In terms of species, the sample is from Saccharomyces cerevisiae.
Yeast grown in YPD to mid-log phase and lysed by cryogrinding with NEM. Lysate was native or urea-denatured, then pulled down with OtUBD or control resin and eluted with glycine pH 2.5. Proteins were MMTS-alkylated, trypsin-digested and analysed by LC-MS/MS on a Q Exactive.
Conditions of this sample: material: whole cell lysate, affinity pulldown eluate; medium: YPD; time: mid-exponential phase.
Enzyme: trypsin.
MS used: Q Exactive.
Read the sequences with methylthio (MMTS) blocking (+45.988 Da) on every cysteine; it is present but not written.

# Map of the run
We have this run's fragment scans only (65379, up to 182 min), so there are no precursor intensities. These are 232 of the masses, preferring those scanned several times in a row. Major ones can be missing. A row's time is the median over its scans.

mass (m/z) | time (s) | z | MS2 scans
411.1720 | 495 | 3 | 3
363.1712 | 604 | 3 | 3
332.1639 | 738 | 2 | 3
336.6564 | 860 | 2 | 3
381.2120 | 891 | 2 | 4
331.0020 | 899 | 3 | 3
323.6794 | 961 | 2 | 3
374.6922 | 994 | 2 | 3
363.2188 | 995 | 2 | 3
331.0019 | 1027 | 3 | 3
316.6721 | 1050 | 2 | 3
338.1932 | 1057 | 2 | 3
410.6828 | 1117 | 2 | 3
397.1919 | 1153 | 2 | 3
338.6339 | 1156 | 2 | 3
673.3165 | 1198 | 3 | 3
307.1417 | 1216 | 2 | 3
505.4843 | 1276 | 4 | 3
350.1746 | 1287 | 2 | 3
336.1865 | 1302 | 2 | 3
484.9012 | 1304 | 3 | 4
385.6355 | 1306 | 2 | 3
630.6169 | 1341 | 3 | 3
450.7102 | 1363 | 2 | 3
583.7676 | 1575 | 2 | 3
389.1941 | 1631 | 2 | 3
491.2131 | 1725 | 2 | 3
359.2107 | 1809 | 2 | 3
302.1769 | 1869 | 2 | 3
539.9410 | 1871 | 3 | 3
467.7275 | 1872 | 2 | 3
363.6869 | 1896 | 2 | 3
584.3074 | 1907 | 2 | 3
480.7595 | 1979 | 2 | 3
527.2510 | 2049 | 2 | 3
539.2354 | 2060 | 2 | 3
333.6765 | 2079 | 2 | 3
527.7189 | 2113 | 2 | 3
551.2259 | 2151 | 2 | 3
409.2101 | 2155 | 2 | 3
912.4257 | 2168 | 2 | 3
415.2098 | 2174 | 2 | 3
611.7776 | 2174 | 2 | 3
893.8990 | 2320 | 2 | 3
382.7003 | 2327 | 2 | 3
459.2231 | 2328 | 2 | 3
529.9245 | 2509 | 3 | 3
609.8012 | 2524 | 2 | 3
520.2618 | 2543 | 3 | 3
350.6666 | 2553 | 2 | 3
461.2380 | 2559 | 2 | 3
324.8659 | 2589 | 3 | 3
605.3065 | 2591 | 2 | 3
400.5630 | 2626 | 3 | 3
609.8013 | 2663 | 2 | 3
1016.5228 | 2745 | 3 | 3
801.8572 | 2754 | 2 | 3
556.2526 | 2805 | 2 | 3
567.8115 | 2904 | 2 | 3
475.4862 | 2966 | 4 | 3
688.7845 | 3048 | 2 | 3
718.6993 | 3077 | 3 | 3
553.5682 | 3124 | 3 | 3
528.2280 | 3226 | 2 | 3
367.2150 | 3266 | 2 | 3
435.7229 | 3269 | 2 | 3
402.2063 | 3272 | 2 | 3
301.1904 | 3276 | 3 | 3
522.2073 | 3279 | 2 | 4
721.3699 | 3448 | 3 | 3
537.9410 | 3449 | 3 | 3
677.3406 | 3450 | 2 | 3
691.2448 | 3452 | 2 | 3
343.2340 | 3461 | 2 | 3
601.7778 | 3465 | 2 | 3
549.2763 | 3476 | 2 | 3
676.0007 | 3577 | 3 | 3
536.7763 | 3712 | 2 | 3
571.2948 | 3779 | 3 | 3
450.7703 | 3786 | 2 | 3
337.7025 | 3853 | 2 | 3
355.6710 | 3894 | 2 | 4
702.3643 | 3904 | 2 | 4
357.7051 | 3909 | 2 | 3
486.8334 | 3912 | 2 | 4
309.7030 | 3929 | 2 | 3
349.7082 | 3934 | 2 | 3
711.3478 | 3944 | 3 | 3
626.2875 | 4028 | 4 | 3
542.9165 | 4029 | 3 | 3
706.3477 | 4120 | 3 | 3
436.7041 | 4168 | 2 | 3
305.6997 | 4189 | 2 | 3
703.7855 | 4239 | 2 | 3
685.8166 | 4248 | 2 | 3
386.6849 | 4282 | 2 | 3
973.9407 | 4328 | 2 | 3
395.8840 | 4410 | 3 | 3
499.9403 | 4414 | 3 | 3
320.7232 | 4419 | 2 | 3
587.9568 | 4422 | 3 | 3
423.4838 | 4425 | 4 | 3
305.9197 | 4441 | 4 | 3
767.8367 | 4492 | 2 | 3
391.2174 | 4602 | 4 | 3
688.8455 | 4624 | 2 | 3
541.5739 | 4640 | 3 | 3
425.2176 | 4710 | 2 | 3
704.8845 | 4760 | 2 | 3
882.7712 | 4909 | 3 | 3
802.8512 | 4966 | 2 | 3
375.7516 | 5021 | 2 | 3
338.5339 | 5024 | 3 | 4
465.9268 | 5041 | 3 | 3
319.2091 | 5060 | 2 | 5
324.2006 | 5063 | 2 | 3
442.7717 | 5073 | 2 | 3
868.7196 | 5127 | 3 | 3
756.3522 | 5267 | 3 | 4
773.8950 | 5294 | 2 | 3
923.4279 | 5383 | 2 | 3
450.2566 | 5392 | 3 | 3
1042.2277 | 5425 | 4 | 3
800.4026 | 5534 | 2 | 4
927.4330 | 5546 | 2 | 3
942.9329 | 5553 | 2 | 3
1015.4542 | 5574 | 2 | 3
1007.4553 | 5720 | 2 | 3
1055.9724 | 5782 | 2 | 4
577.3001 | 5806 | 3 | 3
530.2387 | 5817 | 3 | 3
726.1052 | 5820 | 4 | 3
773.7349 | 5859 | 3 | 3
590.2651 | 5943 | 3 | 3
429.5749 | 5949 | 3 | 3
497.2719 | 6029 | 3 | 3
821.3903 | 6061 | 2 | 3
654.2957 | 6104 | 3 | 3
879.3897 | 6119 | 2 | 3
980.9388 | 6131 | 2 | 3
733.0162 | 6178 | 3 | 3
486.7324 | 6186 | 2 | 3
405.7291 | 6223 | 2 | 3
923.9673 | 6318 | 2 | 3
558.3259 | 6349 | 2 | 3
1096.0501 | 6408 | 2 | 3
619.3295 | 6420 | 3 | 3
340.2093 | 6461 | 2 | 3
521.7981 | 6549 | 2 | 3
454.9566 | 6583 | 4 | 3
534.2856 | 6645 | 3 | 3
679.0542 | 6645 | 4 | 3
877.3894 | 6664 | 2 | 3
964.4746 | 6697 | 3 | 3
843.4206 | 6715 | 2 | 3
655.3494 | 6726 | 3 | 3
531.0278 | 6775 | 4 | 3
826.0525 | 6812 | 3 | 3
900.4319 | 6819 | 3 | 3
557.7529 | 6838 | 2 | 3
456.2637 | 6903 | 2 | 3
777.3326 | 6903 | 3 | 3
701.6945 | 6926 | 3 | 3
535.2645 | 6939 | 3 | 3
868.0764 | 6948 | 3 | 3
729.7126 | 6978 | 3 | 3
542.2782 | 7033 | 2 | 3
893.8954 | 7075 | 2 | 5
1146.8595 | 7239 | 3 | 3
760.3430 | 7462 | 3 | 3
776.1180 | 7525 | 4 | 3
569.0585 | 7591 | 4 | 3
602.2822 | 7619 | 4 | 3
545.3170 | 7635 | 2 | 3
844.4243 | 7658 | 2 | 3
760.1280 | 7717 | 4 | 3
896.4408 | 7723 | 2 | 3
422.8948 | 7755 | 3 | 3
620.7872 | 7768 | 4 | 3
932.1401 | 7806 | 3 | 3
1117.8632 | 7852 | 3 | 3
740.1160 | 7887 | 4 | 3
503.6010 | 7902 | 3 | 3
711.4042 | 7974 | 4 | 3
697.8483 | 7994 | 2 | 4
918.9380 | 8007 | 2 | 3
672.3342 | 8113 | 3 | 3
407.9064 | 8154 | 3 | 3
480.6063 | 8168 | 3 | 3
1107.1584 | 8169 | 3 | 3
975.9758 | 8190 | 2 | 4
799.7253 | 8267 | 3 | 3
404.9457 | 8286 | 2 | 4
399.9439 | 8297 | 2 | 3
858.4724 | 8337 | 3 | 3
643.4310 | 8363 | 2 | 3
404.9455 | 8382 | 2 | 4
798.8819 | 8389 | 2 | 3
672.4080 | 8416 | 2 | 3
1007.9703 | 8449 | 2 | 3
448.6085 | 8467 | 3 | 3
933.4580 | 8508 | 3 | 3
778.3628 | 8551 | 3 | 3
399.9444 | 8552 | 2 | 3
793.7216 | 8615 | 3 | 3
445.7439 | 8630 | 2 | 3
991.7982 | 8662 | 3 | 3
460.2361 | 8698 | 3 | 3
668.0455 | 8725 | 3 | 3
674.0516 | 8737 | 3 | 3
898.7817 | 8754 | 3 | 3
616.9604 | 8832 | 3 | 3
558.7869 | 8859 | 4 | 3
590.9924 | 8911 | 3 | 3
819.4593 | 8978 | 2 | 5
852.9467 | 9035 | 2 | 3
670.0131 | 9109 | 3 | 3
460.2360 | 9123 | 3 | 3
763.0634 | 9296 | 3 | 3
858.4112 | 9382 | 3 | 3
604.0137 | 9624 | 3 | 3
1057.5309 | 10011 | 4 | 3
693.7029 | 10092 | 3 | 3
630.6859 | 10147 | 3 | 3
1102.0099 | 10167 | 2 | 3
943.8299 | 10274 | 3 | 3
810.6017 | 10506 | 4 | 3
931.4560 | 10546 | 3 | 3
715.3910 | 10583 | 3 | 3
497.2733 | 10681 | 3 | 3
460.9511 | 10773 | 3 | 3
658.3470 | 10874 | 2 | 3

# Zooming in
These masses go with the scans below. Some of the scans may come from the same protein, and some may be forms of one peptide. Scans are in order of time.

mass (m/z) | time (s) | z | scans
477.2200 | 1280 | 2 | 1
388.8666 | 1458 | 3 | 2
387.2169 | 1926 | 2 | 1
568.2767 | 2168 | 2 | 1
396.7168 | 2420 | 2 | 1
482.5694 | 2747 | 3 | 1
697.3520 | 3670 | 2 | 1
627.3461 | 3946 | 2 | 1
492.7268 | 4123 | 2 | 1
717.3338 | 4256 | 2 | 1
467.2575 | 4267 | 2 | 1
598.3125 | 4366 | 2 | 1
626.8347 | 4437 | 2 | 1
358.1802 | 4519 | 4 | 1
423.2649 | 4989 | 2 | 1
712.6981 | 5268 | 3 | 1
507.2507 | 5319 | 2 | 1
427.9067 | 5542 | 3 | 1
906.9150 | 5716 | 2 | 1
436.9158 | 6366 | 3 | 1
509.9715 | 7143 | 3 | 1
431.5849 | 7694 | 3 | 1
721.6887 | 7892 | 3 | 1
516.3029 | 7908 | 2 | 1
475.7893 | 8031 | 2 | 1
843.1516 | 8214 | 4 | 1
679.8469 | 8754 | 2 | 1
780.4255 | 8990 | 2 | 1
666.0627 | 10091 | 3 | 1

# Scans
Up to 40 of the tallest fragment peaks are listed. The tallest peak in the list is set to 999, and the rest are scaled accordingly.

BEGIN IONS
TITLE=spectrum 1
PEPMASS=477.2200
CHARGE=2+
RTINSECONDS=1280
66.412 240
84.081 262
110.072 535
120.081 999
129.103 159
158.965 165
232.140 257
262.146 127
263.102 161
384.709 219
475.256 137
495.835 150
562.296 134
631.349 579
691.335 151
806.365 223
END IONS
Interpretation: FDESGRDK
Assignment confidence: 99%
Protein: mRNA transport regulator MTR2 (MTR2, P34232)
Assigned peaks: 475.256 y4, 562.296 y5, 691.335 y6, 806.365 y7, 263.102 b2, 129.103 y1-H2O, 84.081 immonium K-NH3, 120.081 immonium F

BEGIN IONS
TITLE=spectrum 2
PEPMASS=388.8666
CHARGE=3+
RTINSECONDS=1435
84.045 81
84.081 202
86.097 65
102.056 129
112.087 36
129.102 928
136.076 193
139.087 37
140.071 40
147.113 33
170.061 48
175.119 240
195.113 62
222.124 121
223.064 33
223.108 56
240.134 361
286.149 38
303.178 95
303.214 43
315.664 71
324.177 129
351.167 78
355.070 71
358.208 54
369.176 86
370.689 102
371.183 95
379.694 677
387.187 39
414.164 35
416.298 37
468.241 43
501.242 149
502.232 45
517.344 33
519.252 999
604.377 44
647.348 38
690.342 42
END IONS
Interpretation: QTSDESTIKR
Assignment confidence: 90%
Protein: Proteasome component ECM29 (ECM29, P38737)
Assigned peaks: 175.119 y1, 303.214 y2, 416.298 y3, 517.344 y4, 604.377 y5, 468.241 y8²⁺, 358.208 y6-H2O²⁺, 414.164 b4-H2O, 84.045 immonium E-H2O, 84.081 immonium K-NH3, 86.097 immonium L/I, 102.056 immonium E, 112.087 immonium R-NH3

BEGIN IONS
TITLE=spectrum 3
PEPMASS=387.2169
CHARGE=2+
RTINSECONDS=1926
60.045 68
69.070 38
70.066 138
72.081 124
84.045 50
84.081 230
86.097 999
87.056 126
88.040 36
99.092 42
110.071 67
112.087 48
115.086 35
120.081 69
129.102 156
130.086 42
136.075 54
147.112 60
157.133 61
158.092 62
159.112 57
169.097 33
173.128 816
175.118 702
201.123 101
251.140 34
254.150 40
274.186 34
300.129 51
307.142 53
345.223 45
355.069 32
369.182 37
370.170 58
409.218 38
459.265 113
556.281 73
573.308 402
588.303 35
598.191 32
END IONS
Interpretation: SLNNAVR
Assignment confidence: 99%
Protein: Proteasome component ECM29 (ECM29, P38737)
Assigned peaks: 175.118 y1, 274.186 y2, 345.223 y3, 459.265 y4, 573.308 y5, 201.123 b2, 158.092 y1-NH3, 556.281 y5-NH3, 60.045 a1, 173.128 a2, 300.129 internal NNA, 72.081 immonium V, 86.097 immonium L/I, 87.056 immonium N, 112.087 immonium R-NH3

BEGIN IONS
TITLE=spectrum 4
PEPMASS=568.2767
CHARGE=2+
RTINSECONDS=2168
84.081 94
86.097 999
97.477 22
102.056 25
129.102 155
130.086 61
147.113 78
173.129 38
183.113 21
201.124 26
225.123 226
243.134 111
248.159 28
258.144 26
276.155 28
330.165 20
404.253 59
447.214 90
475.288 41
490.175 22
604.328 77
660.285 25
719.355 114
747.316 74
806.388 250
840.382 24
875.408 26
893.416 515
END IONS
Interpretation: (+42.01)-SISSDEAKEK
Assignment confidence: 99%
Protein: Proteasome component ECM29 (ECM29, P38737)
Assigned peaks: 147.113 y1, 276.155 y2, 404.253 y3, 475.288 y4, 604.328 y5, 719.355 y6, 806.388 y7, 893.416 y8, 447.214 y8²⁺, 243.134 b2, 330.165 b3, 129.102 y1-H2O, 130.086 y1-NH3, 258.144 y2-H2O, 875.408 y8-H2O, 225.123 b2-H2O, 102.056 a1, 173.129 internal IS-CO, 183.113 internal IS-H2O, 201.124 internal IS, 84.081 immonium K-NH3, 86.097 immonium L/I

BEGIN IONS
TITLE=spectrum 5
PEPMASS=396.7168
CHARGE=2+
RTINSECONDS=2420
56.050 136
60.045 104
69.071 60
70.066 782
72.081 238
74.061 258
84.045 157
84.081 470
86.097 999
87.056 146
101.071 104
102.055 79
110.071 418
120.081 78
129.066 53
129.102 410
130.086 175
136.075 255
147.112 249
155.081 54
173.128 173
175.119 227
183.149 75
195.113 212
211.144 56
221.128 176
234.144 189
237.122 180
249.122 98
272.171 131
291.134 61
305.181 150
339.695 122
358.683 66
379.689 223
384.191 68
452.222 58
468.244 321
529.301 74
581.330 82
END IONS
Interpretation: NPLYASK
Assignment confidence: 99%
Protein: Protein DOM34 (DOM34, P33309)
Assigned peaks: 147.112 y1, 234.144 y2, 305.181 y3, 468.244 y4, 581.330 y5, 339.695 y6²⁺, 129.102 y1-H2O, 130.086 y1-NH3, 87.056 a1, 183.149 internal PL-CO, 211.144 internal PL, 60.045 immonium S, 70.066 immonium P, 84.081 immonium K-NH3, 86.097 immonium L/I, 136.075 immonium Y

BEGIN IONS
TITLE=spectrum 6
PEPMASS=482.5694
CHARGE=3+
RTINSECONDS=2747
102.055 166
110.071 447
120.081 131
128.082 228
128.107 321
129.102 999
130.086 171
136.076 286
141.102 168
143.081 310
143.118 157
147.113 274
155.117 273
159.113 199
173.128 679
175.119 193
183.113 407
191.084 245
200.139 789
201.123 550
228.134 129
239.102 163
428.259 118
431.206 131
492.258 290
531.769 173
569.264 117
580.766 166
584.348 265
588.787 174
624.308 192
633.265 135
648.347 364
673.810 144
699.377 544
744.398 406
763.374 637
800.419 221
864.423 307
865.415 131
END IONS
Interpretation: VSVKEVEDEM(+15.99)HK
Assignment confidence: 90%
Protein: Tubulin beta chain (TUB2, P02557)
Assigned peaks: 147.113 y1, 431.206 y3, 580.766 y9²⁺, 673.810 y11²⁺, 129.102 y1-H2O, 130.086 y1-NH3, 159.113 a2, 102.055 immonium E, 110.071 immonium H

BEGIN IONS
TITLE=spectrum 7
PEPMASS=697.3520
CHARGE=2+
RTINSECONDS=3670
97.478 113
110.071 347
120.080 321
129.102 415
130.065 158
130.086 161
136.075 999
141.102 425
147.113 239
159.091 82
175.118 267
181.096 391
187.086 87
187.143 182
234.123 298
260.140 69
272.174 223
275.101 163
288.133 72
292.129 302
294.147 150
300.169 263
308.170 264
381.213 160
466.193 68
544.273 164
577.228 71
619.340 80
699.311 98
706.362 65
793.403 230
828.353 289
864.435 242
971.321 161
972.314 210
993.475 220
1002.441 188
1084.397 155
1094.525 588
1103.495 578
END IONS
Interpretation: IWTEASSSGAGTVK
Assignment confidence: 99%
Protein: Proteasome component ECM29 (ECM29, P38737)
Assigned peaks: 147.113 y1, 619.340 y7, 706.362 y8, 793.403 y9, 864.435 y10, 993.475 y11, 1094.525 y12, 300.169 b2, 129.102 y1-H2O, 130.086 y1-NH3, 272.174 a2, 159.091 immonium W
Another precursor seems to contribute: YQTTNENYSFK (2+, m/z 697.82): 292.129 b2, 381.213 y3, 544.273 y4, 1002.441 y8, 1103.495 y9

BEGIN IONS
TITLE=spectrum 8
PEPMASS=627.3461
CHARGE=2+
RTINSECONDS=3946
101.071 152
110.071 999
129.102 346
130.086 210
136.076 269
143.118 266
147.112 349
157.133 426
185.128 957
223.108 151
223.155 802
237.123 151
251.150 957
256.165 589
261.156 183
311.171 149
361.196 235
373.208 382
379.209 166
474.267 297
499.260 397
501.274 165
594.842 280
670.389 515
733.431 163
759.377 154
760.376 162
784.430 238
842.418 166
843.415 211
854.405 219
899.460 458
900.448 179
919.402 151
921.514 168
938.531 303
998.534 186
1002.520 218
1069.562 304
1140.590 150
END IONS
Interpretation: IAAVDNPVNVNK
Assignment confidence: 99%
Protein: ATP-dependent kinase YFH7 (YFH7, P43591)
Assigned peaks: 147.112 y1, 261.156 y2, 474.267 y4, 670.389 y6, 784.430 y7, 899.460 y8, 998.534 y9, 1069.562 y10, 1140.590 y11, 185.128 b2, 256.165 b3, 129.102 y1-H2O, 130.086 y1-NH3, 157.133 a2, 311.171 internal NPV

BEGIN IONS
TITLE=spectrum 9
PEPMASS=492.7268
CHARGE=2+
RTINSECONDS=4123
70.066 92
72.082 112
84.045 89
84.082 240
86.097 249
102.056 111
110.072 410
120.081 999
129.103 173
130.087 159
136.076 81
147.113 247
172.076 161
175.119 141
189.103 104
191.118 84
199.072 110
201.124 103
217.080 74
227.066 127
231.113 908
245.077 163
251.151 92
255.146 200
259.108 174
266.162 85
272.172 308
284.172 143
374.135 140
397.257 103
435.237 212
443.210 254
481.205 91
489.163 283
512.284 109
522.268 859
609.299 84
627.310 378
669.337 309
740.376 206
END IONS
Interpretation: EDAFSYPR
Assignment confidence: 99%
Protein: 26S proteasome regulatory subunit RPN2 (RPN2, P32565)
Assigned peaks: 175.119 y1, 272.172 y2, 435.237 y3, 522.268 y4, 669.337 y5, 740.376 y6, 245.077 b2, 255.146 y2-NH3, 227.066 b2-H2O, 102.056 a1, 217.080 a2, 70.066 immonium P, 84.045 immonium E-H2O, 120.081 immonium F, 136.076 immonium Y

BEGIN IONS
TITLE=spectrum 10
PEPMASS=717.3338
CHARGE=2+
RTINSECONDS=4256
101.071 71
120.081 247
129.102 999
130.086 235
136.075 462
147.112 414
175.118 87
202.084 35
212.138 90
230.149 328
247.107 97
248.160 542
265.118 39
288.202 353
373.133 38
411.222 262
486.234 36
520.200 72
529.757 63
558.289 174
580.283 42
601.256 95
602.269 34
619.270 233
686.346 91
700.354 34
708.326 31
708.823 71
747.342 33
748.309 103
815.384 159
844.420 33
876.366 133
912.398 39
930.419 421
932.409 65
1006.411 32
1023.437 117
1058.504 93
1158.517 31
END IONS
Interpretation: (-17.03)-QYTKDEQFYTK
Assignment confidence: 99%
Protein: 26S proteasome regulatory subunit RPN2 (RPN2, P32565)
Assigned peaks: 147.112 y1, 248.160 y2, 411.222 y3, 558.289 y4, 686.346 y5, 815.384 y6, 930.419 y7, 1058.504 y8, 529.757 y8²⁺, 580.283 y9²⁺, 619.270 b5, 748.309 b6, 876.366 b7, 1023.437 b8, 129.102 y1-H2O, 130.086 y1-NH3, 230.149 y2-H2O, 912.398 y7-H2O, 486.234 b4-H2O, 601.256 b5-H2O, 1006.411 b8-NH3, 247.107 a2, 708.326 p-H2O²⁺, 708.823 p-NH3²⁺, 265.118 internal YT, 373.133 internal DEQ, 520.200 internal DEQF, 101.071 immonium Q, 120.081 immonium F, 136.075 immonium Y

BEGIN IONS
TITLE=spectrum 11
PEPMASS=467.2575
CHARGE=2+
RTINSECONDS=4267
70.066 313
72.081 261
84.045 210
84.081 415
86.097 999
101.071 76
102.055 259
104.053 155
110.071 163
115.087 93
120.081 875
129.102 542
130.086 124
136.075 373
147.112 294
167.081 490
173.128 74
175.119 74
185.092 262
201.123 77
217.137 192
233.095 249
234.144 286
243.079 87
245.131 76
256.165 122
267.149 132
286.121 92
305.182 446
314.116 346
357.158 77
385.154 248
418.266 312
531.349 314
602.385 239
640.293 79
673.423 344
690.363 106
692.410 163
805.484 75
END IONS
Interpretation: EMAALIASK
Assignment confidence: 99%
Protein: 26S proteasome regulatory subunit RPN2 (RPN2, P32565)
Assigned peaks: 147.112 y1, 234.144 y2, 305.182 y3, 418.266 y4, 531.349 y5, 602.385 y6, 673.423 y7, 129.102 y1-H2O, 130.086 y1-NH3, 201.123 y4-NH3²⁺, 243.079 b2-H2O, 314.116 b3-H2O, 385.154 b4-H2O, 102.055 a1, 233.095 a2, 256.165 internal AAL, 84.045 immonium E-H2O, 84.081 immonium K-NH3, 86.097 immonium L/I, 104.053 immonium M

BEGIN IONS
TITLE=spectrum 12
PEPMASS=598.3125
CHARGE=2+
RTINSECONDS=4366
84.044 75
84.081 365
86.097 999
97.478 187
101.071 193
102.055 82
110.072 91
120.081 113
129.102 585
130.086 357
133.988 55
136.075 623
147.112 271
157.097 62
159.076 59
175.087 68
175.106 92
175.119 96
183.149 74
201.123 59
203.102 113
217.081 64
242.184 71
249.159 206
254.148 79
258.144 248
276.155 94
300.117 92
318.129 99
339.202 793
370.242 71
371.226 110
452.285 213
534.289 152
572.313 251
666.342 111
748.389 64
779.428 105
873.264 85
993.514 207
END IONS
Interpretation: TTDVLKFDEK
Assignment confidence: 99%
Protein: Protein DOM34 (DOM34, P33309)
Assigned peaks: 147.112 y1, 276.155 y2, 666.342 y5, 779.428 y6, 993.514 y8, 203.102 b2, 318.129 b3, 129.102 y1-H2O, 130.086 y1-NH3, 258.144 y2-H2O, 300.117 b3-H2O, 175.106 a2, 84.044 immonium E-H2O, 84.081 immonium K-NH3, 86.097 immonium L/I, 102.055 immonium E, 120.081 immonium F

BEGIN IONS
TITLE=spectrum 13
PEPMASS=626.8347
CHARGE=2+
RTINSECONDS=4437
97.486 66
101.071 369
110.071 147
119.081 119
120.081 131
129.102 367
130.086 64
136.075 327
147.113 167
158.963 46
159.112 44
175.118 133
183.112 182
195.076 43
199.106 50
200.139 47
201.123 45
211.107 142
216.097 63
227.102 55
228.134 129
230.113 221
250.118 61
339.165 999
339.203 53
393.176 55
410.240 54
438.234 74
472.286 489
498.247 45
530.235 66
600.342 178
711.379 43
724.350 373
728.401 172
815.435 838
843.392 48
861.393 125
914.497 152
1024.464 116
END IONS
Interpretation: (-17.03)-QVQVSQQPLSR
Assignment confidence: 99%
Protein: Proteasome component ECM29 (ECM29, P38737)
Assigned peaks: 175.118 y1, 472.286 y4, 600.342 y5, 728.401 y6, 815.435 y7, 914.497 y8, 211.107 b2, 339.165 b3, 438.234 b4, 711.379 y6-NH3, 183.112 a2, 410.240 a4, 200.139 internal VQ-CO, 201.123 internal LS, 216.097 internal SQ, 228.134 internal VQ, 339.203 internal QPL, 101.071 immonium Q

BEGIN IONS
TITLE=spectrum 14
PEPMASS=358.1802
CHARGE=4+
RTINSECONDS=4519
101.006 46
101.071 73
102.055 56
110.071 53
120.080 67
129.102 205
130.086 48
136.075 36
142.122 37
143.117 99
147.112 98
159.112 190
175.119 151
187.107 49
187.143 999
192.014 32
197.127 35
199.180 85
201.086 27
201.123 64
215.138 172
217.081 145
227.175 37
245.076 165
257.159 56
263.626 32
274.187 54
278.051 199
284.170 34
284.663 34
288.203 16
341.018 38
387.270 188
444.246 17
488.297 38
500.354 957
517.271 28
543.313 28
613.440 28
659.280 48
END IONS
Interpretation: VSVKEVEDEMHK
Assignment confidence: 90%
Protein: Tubulin beta chain (TUB2, P02557)
Assigned peaks: 147.112 y1, 284.170 y2, 659.280 y5, 187.107 b2, 543.313 b5, 129.102 y1-H2O, 130.086 y1-NH3, 263.626 y4-H2O²⁺, 159.112 a2, 102.055 immonium E, 110.071 immonium H

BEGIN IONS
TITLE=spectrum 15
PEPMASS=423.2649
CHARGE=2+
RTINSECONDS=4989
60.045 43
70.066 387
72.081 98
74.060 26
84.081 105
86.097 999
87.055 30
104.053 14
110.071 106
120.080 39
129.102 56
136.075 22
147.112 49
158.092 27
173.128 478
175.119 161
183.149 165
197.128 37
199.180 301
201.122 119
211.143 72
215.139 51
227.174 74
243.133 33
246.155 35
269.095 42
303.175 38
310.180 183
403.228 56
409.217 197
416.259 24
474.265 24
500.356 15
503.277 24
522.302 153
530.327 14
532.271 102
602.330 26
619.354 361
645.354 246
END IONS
Interpretation: ILPLYAR
Assignment confidence: 99%
Protein: Proteasome component ECM29 (ECM29, P38737)
Assigned peaks: 175.119 y1, 246.155 y2, 409.217 y3, 522.302 y4, 619.354 y5, 310.180 y5²⁺, 227.174 b2, 158.092 y1-NH3, 602.330 y5-NH3, 199.180 a2, 183.149 internal LP-CO, 211.143 internal LP, 70.066 immonium P, 86.097 immonium L/I, 136.075 immonium Y

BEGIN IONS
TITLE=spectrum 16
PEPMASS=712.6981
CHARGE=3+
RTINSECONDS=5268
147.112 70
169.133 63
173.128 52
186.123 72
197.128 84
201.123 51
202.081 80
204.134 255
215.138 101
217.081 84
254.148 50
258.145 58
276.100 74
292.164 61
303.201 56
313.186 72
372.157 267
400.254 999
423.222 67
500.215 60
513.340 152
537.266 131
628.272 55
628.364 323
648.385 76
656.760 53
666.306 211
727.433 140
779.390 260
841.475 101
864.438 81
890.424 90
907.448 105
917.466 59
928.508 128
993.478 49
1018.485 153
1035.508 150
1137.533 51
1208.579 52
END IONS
Interpretation: YKGVTVTDESGASNVDIPVGK
Assignment confidence: 99%
Protein: Protein DOM34 (DOM34, P33309)
Assigned peaks: 147.112 y1, 204.134 y2, 303.201 y3, 400.254 y4, 513.340 y5, 628.364 y6, 727.433 y7, 841.475 y8, 928.508 y9, 292.164 b2, 864.438 b8, 993.478 b9, 1137.533 b11, 1208.579 b12, 186.123 y2-H2O, 169.133 internal PV-CO, 173.128 internal VT-CO, 197.128 internal PV, 201.123 internal VT, 202.081 internal SN, 217.081 internal TD, 254.148 internal PVG, 258.145 internal GVT

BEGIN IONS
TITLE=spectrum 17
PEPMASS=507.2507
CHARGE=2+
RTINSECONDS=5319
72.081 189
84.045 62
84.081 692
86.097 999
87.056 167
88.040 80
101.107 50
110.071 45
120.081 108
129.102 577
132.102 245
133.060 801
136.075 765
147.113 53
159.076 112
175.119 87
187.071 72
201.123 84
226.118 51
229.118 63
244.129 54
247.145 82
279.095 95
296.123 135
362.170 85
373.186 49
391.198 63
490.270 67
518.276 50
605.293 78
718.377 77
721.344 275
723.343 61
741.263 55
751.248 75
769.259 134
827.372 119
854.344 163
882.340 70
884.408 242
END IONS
Interpretation: DKFVDLYN
Assignment confidence: 99%
Protein: Proteasome assembly chaperone 2 (ADD66, P36040)
Assigned peaks: 133.060 y1, 296.123 y2, 244.129 b2, 391.198 b3, 490.270 b4, 605.293 b5, 718.377 b6, 279.095 y2-NH3, 226.118 b2-H2O, 373.186 b3-H2O, 88.040 a1, 201.123 internal DL-CO, 229.118 internal DL, 247.145 internal FV, 362.170 internal FVD, 72.081 immonium V, 84.081 immonium K-NH3, 86.097 immonium L/I, 87.056 immonium N, 101.107 immonium K, 120.081 immonium F, 136.075 immonium Y

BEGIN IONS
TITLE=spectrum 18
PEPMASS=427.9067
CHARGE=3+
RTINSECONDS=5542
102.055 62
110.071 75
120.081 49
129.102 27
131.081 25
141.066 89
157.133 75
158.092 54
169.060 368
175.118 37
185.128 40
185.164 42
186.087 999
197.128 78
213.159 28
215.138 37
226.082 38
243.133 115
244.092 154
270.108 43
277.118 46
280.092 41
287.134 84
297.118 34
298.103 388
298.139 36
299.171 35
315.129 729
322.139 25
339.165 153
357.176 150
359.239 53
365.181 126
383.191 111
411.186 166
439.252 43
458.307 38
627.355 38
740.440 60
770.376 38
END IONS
Interpretation: ASFVHLNIQPR
Assignment confidence: 90%
Protein: Protein kinase-like protein SCY1 (SCY1, P53009)
Assigned peaks: 175.118 y1, 627.355 y5, 740.440 y6, 439.252 y7²⁺, 158.092 y1-NH3, 141.066 b2-H2O, 131.081 a2, 110.071 immonium H, 120.081 immonium F

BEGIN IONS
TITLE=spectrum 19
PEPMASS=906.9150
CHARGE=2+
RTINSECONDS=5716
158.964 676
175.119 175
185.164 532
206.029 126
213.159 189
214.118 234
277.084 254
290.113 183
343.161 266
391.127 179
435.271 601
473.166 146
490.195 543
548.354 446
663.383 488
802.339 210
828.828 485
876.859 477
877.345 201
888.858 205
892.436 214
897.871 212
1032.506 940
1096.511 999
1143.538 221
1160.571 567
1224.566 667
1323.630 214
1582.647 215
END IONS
Interpretation: VNEM(+15.99)VQGM(+15.99)NDDIFIR
Assignment confidence: 99%
Protein: Proteasome component ECM29 (ECM29, P38737)
Assigned peaks: 175.119 y1, 435.271 y3, 548.354 y4, 663.383 y5, 1096.511 y9, 1224.566 y10, 1323.630 y11, 214.118 b2, 343.161 b3, 490.195 b4, 1032.506 y9-CH4SO, 1160.571 y10-CH4SO, 473.166 b4-NH3, 277.084 internal EM(+15.99), 391.127 internal NEM(+15.99)

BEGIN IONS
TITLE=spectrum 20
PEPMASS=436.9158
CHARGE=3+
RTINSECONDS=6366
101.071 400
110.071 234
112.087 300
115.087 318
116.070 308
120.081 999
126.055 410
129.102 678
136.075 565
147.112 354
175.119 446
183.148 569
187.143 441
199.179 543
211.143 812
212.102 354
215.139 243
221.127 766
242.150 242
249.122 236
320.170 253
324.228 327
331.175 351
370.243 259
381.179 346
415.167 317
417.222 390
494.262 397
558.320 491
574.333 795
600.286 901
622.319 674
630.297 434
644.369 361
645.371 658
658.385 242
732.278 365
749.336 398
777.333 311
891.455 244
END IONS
Interpretation: KGIAFGLGAIM(+15.99)SK
Assignment confidence: 99%
Protein: Proteasome component ECM29 (ECM29, P38737)
Assigned peaks: 147.112 y1, 381.179 y3, 494.262 y4, 622.319 y6, 370.243 b4, 574.333 b6, 129.102 y1-H2O, 558.320 y6-CH4SO, 242.150 internal GIA, 120.081 immonium F

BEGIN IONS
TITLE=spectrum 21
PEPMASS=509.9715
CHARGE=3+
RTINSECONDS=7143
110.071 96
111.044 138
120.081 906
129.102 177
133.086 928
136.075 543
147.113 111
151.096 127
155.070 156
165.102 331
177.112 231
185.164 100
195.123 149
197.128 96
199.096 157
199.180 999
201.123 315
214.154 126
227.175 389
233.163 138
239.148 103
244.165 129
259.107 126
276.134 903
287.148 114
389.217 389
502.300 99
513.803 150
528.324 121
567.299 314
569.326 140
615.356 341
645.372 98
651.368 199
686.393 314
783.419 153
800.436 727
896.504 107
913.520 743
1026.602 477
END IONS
Interpretation: ILFQILNASQRPK
Assignment confidence: 99%
Protein: Proteasome assembly chaperone 2 (ADD66, P36040)
Assigned peaks: 147.113 y1, 244.165 y2, 528.324 y4, 615.356 y5, 686.393 y6, 800.436 y7, 913.520 y8, 1026.602 y9, 513.803 y9²⁺, 651.368 y11²⁺, 227.175 b2, 502.300 b4, 129.102 y1-H2O, 569.326 y10-NH3²⁺, 199.180 a2, 276.134 internal FQ, 389.217 internal LFQ, 120.081 immonium F

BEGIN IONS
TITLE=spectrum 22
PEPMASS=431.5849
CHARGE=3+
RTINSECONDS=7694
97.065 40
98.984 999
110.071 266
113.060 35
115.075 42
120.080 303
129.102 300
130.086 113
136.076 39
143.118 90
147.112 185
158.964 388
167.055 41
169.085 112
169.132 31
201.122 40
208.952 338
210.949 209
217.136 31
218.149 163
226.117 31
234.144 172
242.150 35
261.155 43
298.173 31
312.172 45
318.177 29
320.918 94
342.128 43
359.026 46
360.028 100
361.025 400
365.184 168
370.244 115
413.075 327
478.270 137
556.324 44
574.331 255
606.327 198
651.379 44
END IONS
Compared with scan 20, the neutral mass is about 15.99 Da lighter. Shared peaks include scan 20's b4, b6 and y1. Shifted by that mass: that scan's y3 to 365.184, y4 to 478.270, y6 to 606.327.
Interpretation: KGIAFGLGAIMSK
Assignment confidence: 99%
Protein: Proteasome component ECM29 (ECM29, P38737)
Assigned peaks: 147.112 y1, 234.144 y2, 365.184 y3, 478.270 y4, 606.327 y6, 370.244 b4, 574.331 b6, 129.102 y1-H2O, 130.086 y1-NH3, 556.324 b6-H2O, 242.150 internal GIA, 120.080 immonium F

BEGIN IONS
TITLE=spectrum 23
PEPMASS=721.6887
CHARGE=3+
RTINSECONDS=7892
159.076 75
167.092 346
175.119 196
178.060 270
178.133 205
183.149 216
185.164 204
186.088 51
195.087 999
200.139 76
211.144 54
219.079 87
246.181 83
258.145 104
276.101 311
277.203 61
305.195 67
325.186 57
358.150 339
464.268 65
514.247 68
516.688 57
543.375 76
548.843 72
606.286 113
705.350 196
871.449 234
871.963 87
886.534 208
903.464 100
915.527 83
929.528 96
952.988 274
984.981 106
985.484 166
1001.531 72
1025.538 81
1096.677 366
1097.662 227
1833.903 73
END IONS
Interpretation: GHYTEGAELVDSVM(+15.99)DVIRR
Assignment confidence: 60%
Protein: Tubulin beta chain (TUB2, P02557), if the peptide is right
Assigned peaks: 175.119 y1, 543.375 y4, 903.464 y16²⁺, 984.981 y17²⁺, 195.087 b2, 358.150 b3, 952.988 y17-CH4SO²⁺, 167.092 a2, 985.484 y17²⁺ 13C

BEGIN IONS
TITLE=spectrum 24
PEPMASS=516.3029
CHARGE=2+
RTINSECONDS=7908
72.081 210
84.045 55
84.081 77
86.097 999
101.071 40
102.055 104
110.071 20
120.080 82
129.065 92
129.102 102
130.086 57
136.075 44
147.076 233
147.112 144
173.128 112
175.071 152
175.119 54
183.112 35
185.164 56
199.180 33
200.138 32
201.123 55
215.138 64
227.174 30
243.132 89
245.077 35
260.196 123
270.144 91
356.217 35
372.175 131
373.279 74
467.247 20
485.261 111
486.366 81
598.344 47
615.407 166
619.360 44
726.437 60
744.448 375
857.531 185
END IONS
Interpretation: SSLEELLLK
Assignment confidence: 99%
Protein: Proteasome component ECM29 (ECM29, P38737)
Assigned peaks: 147.112 y1, 260.196 y2, 373.279 y3, 486.366 y4, 615.407 y5, 744.448 y6, 857.531 y7, 175.071 b2, 129.102 y1-H2O, 130.086 y1-NH3, 726.437 y6-H2O, 270.144 b3-H2O, 147.076 a2, 173.128 internal SL-CO, 183.112 internal SL-H2O, 199.180 internal LL-CO, 201.123 internal SL, 215.138 internal LE-CO, 227.174 internal LL, 243.132 internal LE, 356.217 internal ELL, 372.175 internal LEE, 485.261 internal LEEL, 84.045 immonium E-H2O, 84.081 immonium K-NH3, 86.097 immonium L/I, 102.055 immonium E

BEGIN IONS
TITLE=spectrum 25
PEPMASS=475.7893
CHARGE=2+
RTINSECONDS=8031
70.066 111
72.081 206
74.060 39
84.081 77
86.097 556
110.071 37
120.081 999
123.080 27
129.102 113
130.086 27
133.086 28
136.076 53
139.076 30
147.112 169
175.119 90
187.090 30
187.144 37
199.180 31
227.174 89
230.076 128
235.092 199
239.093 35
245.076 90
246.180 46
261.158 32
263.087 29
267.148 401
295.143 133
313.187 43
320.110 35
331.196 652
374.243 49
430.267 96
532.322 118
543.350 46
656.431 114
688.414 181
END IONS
Interpretation: FFLLVPSK
Assignment confidence: 99%
Protein: Proteasome component ECM29 (ECM29, P38737)
Assigned peaks: 147.112 y1, 331.196 y3, 430.267 y4, 543.350 y5, 656.431 y6, 295.143 b2, 129.102 y1-H2O, 130.086 y1-NH3, 313.187 y3-H2O, 267.148 a2, 199.180 internal LL-CO, 227.174 internal LL, 261.158 internal FL, 374.243 internal FLL, 70.066 immonium P, 72.081 immonium V, 84.081 immonium K-NH3, 86.097 immonium L/I, 120.081 immonium F

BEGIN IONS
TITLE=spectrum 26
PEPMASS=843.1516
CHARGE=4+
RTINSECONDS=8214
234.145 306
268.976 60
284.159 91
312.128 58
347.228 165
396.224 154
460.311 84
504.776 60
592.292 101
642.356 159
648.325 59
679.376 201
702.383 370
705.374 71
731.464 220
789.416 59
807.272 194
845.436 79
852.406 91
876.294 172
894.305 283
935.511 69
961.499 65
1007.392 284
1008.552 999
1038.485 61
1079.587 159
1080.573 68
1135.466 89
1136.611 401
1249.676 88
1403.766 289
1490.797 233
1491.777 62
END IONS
Interpretation: REAEGCDSLQGFQITHSLGGGTGSGM(+15.99)GTLLISK
Assignment confidence: 90%
Protein: Tubulin beta chain (TUB2, P02557)
Assigned peaks: 234.145 y2, 347.228 y3, 460.311 y4, 731.464 y7, 935.511 y9, 1079.587 y11, 807.272 b7, 894.305 b8, 1007.392 b9, 1135.466 b10, 1080.573 y22-H2O²⁺, 876.294 b8-H2O

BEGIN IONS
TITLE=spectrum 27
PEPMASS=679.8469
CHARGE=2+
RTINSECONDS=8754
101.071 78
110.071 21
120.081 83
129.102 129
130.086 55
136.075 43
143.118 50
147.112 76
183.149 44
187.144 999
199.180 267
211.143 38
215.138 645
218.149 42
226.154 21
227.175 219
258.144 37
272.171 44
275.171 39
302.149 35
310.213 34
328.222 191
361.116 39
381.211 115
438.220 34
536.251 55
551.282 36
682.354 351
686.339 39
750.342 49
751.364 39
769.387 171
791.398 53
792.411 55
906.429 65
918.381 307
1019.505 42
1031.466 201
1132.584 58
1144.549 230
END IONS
Interpretation: TIILCSPGFYAK
Assignment confidence: 99%
Protein: Protein DOM34 (DOM34, P33309)
Assigned peaks: 147.112 y1, 218.149 y2, 381.211 y3, 682.354 y6, 769.387 y7, 918.381 y8, 1031.466 y9, 1144.549 y10, 215.138 b2, 328.222 b3, 129.102 y1-H2O, 130.086 y1-NH3, 310.213 b3-H2O, 187.144 a2, 199.180 internal II-CO, 227.175 internal II, 302.149 internal PGF, 536.251 internal PGFYA, 120.081 immonium F, 136.075 immonium Y

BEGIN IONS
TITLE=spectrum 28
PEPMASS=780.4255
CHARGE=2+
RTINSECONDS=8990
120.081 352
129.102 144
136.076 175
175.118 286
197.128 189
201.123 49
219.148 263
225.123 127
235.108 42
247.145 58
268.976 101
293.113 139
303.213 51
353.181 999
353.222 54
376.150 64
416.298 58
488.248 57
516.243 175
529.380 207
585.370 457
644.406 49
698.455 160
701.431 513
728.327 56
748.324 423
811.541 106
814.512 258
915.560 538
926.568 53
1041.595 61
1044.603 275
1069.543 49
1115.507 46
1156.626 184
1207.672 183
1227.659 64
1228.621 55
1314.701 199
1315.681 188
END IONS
Interpretation: (-17.03)-QLQYETLGDILKR
Assignment confidence: 99%
Protein: Proteasome component ECM29 (ECM29, P38737)
Assigned peaks: 175.118 y1, 303.213 y2, 416.298 y3, 529.380 y4, 644.406 y5, 701.431 y6, 814.512 y7, 915.560 y8, 1044.603 y9, 1207.672 y10, 225.123 b2, 353.181 b3, 516.243 b4, 728.327 b6-H2O, 197.128 a2, 488.248 a4, 293.113 internal YE, 136.076 immonium Y

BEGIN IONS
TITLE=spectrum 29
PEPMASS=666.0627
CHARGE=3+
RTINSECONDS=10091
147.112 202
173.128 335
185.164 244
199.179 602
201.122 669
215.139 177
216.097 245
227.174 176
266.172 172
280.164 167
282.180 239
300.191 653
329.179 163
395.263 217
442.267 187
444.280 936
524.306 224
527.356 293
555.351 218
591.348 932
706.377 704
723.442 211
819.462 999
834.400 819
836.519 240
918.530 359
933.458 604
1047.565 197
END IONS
Interpretation: LLSQIPLALEVLDFPTVK
Assignment confidence: 99%
Protein: Protein kinase-like protein SCY1 (SCY1, P53009)
Assigned peaks: 147.112 y1, 444.280 y4, 591.348 y5, 706.377 y6, 819.462 y7, 918.530 y8, 1047.565 y9, 227.174 b2, 442.267 b4, 555.351 b5, 836.519 b8, 199.179 a2, 527.356 a5, 173.128 internal LS-CO, 201.122 internal LS, 216.097 internal SQ, 282.180 internal PLA, 329.179 internal LSQ, 395.263 internal IPLA, 524.306 internal PLALE

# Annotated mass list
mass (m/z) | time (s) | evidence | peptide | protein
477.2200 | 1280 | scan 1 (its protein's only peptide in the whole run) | FDESGRDK | MTR2 (rests on one peptide)
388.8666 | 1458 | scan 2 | QTSDESTIKR | ECM29
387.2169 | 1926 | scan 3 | SLNNAVR | ECM29
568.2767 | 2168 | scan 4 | (+42.01)-SISSDEAKEK | ECM29
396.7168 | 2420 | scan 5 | NPLYASK | DOM34
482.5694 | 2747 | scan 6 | VSVKEVEDEM(+15.99)HK | TUB2
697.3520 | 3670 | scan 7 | IWTEASSSGAGTVK | ECM29
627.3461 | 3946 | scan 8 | IAAVDNPVNVNK | YFH7
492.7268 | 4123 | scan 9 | EDAFSYPR | RPN2
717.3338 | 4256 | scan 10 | (-17.03)-QYTKDEQFYTK | RPN2
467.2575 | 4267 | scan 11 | EMAALIASK | RPN2
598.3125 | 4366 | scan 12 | TTDVLKFDEK | DOM34
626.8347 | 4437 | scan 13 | (-17.03)-QVQVSQQPLSR | ECM29
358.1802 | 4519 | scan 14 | VSVKEVEDEMHK | TUB2
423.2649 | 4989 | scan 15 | ILPLYAR | ECM29
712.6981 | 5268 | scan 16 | YKGVTVTDESGASNVDIPVGK | DOM34
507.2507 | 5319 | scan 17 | DKFVDLYN | ADD66
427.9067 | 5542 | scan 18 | ASFVHLNIQPR | SCY1
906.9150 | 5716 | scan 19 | VNEM(+15.99)VQGM(+15.99)NDDIFIR | ECM29
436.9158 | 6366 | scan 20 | KGIAFGLGAIM(+15.99)SK | ECM29
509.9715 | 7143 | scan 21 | ILFQILNASQRPK | ADD66
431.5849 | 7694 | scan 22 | KGIAFGLGAIMSK | ECM29
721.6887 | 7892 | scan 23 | GHYTEGAELVDSVM(+15.99)DVIRR (uncertain) | TUB2, if the peptide is right
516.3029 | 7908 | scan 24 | SSLEELLLK | ECM29
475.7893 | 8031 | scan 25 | FFLLVPSK | ECM29
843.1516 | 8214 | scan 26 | REAEGCDSLQGFQITHSLGGGTGSGM(+15.99)GTLLISK | TUB2
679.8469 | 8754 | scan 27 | TIILCSPGFYAK | DOM34
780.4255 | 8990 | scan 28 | (-17.03)-QLQYETLGDILKR | ECM29
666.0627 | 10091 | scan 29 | LLSQIPLALEVLDFPTVK | SCY1

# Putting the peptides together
- Scans 2, 3, 4, 7, 13, 15, 19, 20, 22, 24, 25 and 28: 11 peptides of Proteasome component ECM29 (ECM29, P38737). These scans cover residues 2-11, 185-203, 422-434, 614-620, 662-676, 1113-1134, 1530-1543, 1654-1660 and 1698-1707 of its 1868 residues.
- Scans 5, 12, 16 and 27: 4 peptides of Protein DOM34 (DOM34, P33309). These scans cover residues 83-103, 178-187, 210-221 and 265-271 of its 386 residues.
- Scans 6, 14 and 26: 2 peptides of Tubulin beta chain (TUB2, P02557). These scans cover residues 122-154 and 321-332 of its 457 residues. Scan 23 may belong here too.
- Scans 9, 10 and 11: 3 peptides of 26S proteasome regulatory subunit RPN2 (RPN2, P32565). These scans cover residues 59-67, 116-126 and 779-786 of its 945 residues.
- Scans 17 and 21: 2 peptides of Proteasome assembly chaperone 2 (ADD66, P36040). These scans cover residues 188-200 and 260-267 of its 267 residues.
- Scans 18 and 29: 2 peptides of Protein kinase-like protein SCY1 (SCY1, P53009). These scans cover residues 167-177 and 479-496 of its 804 residues.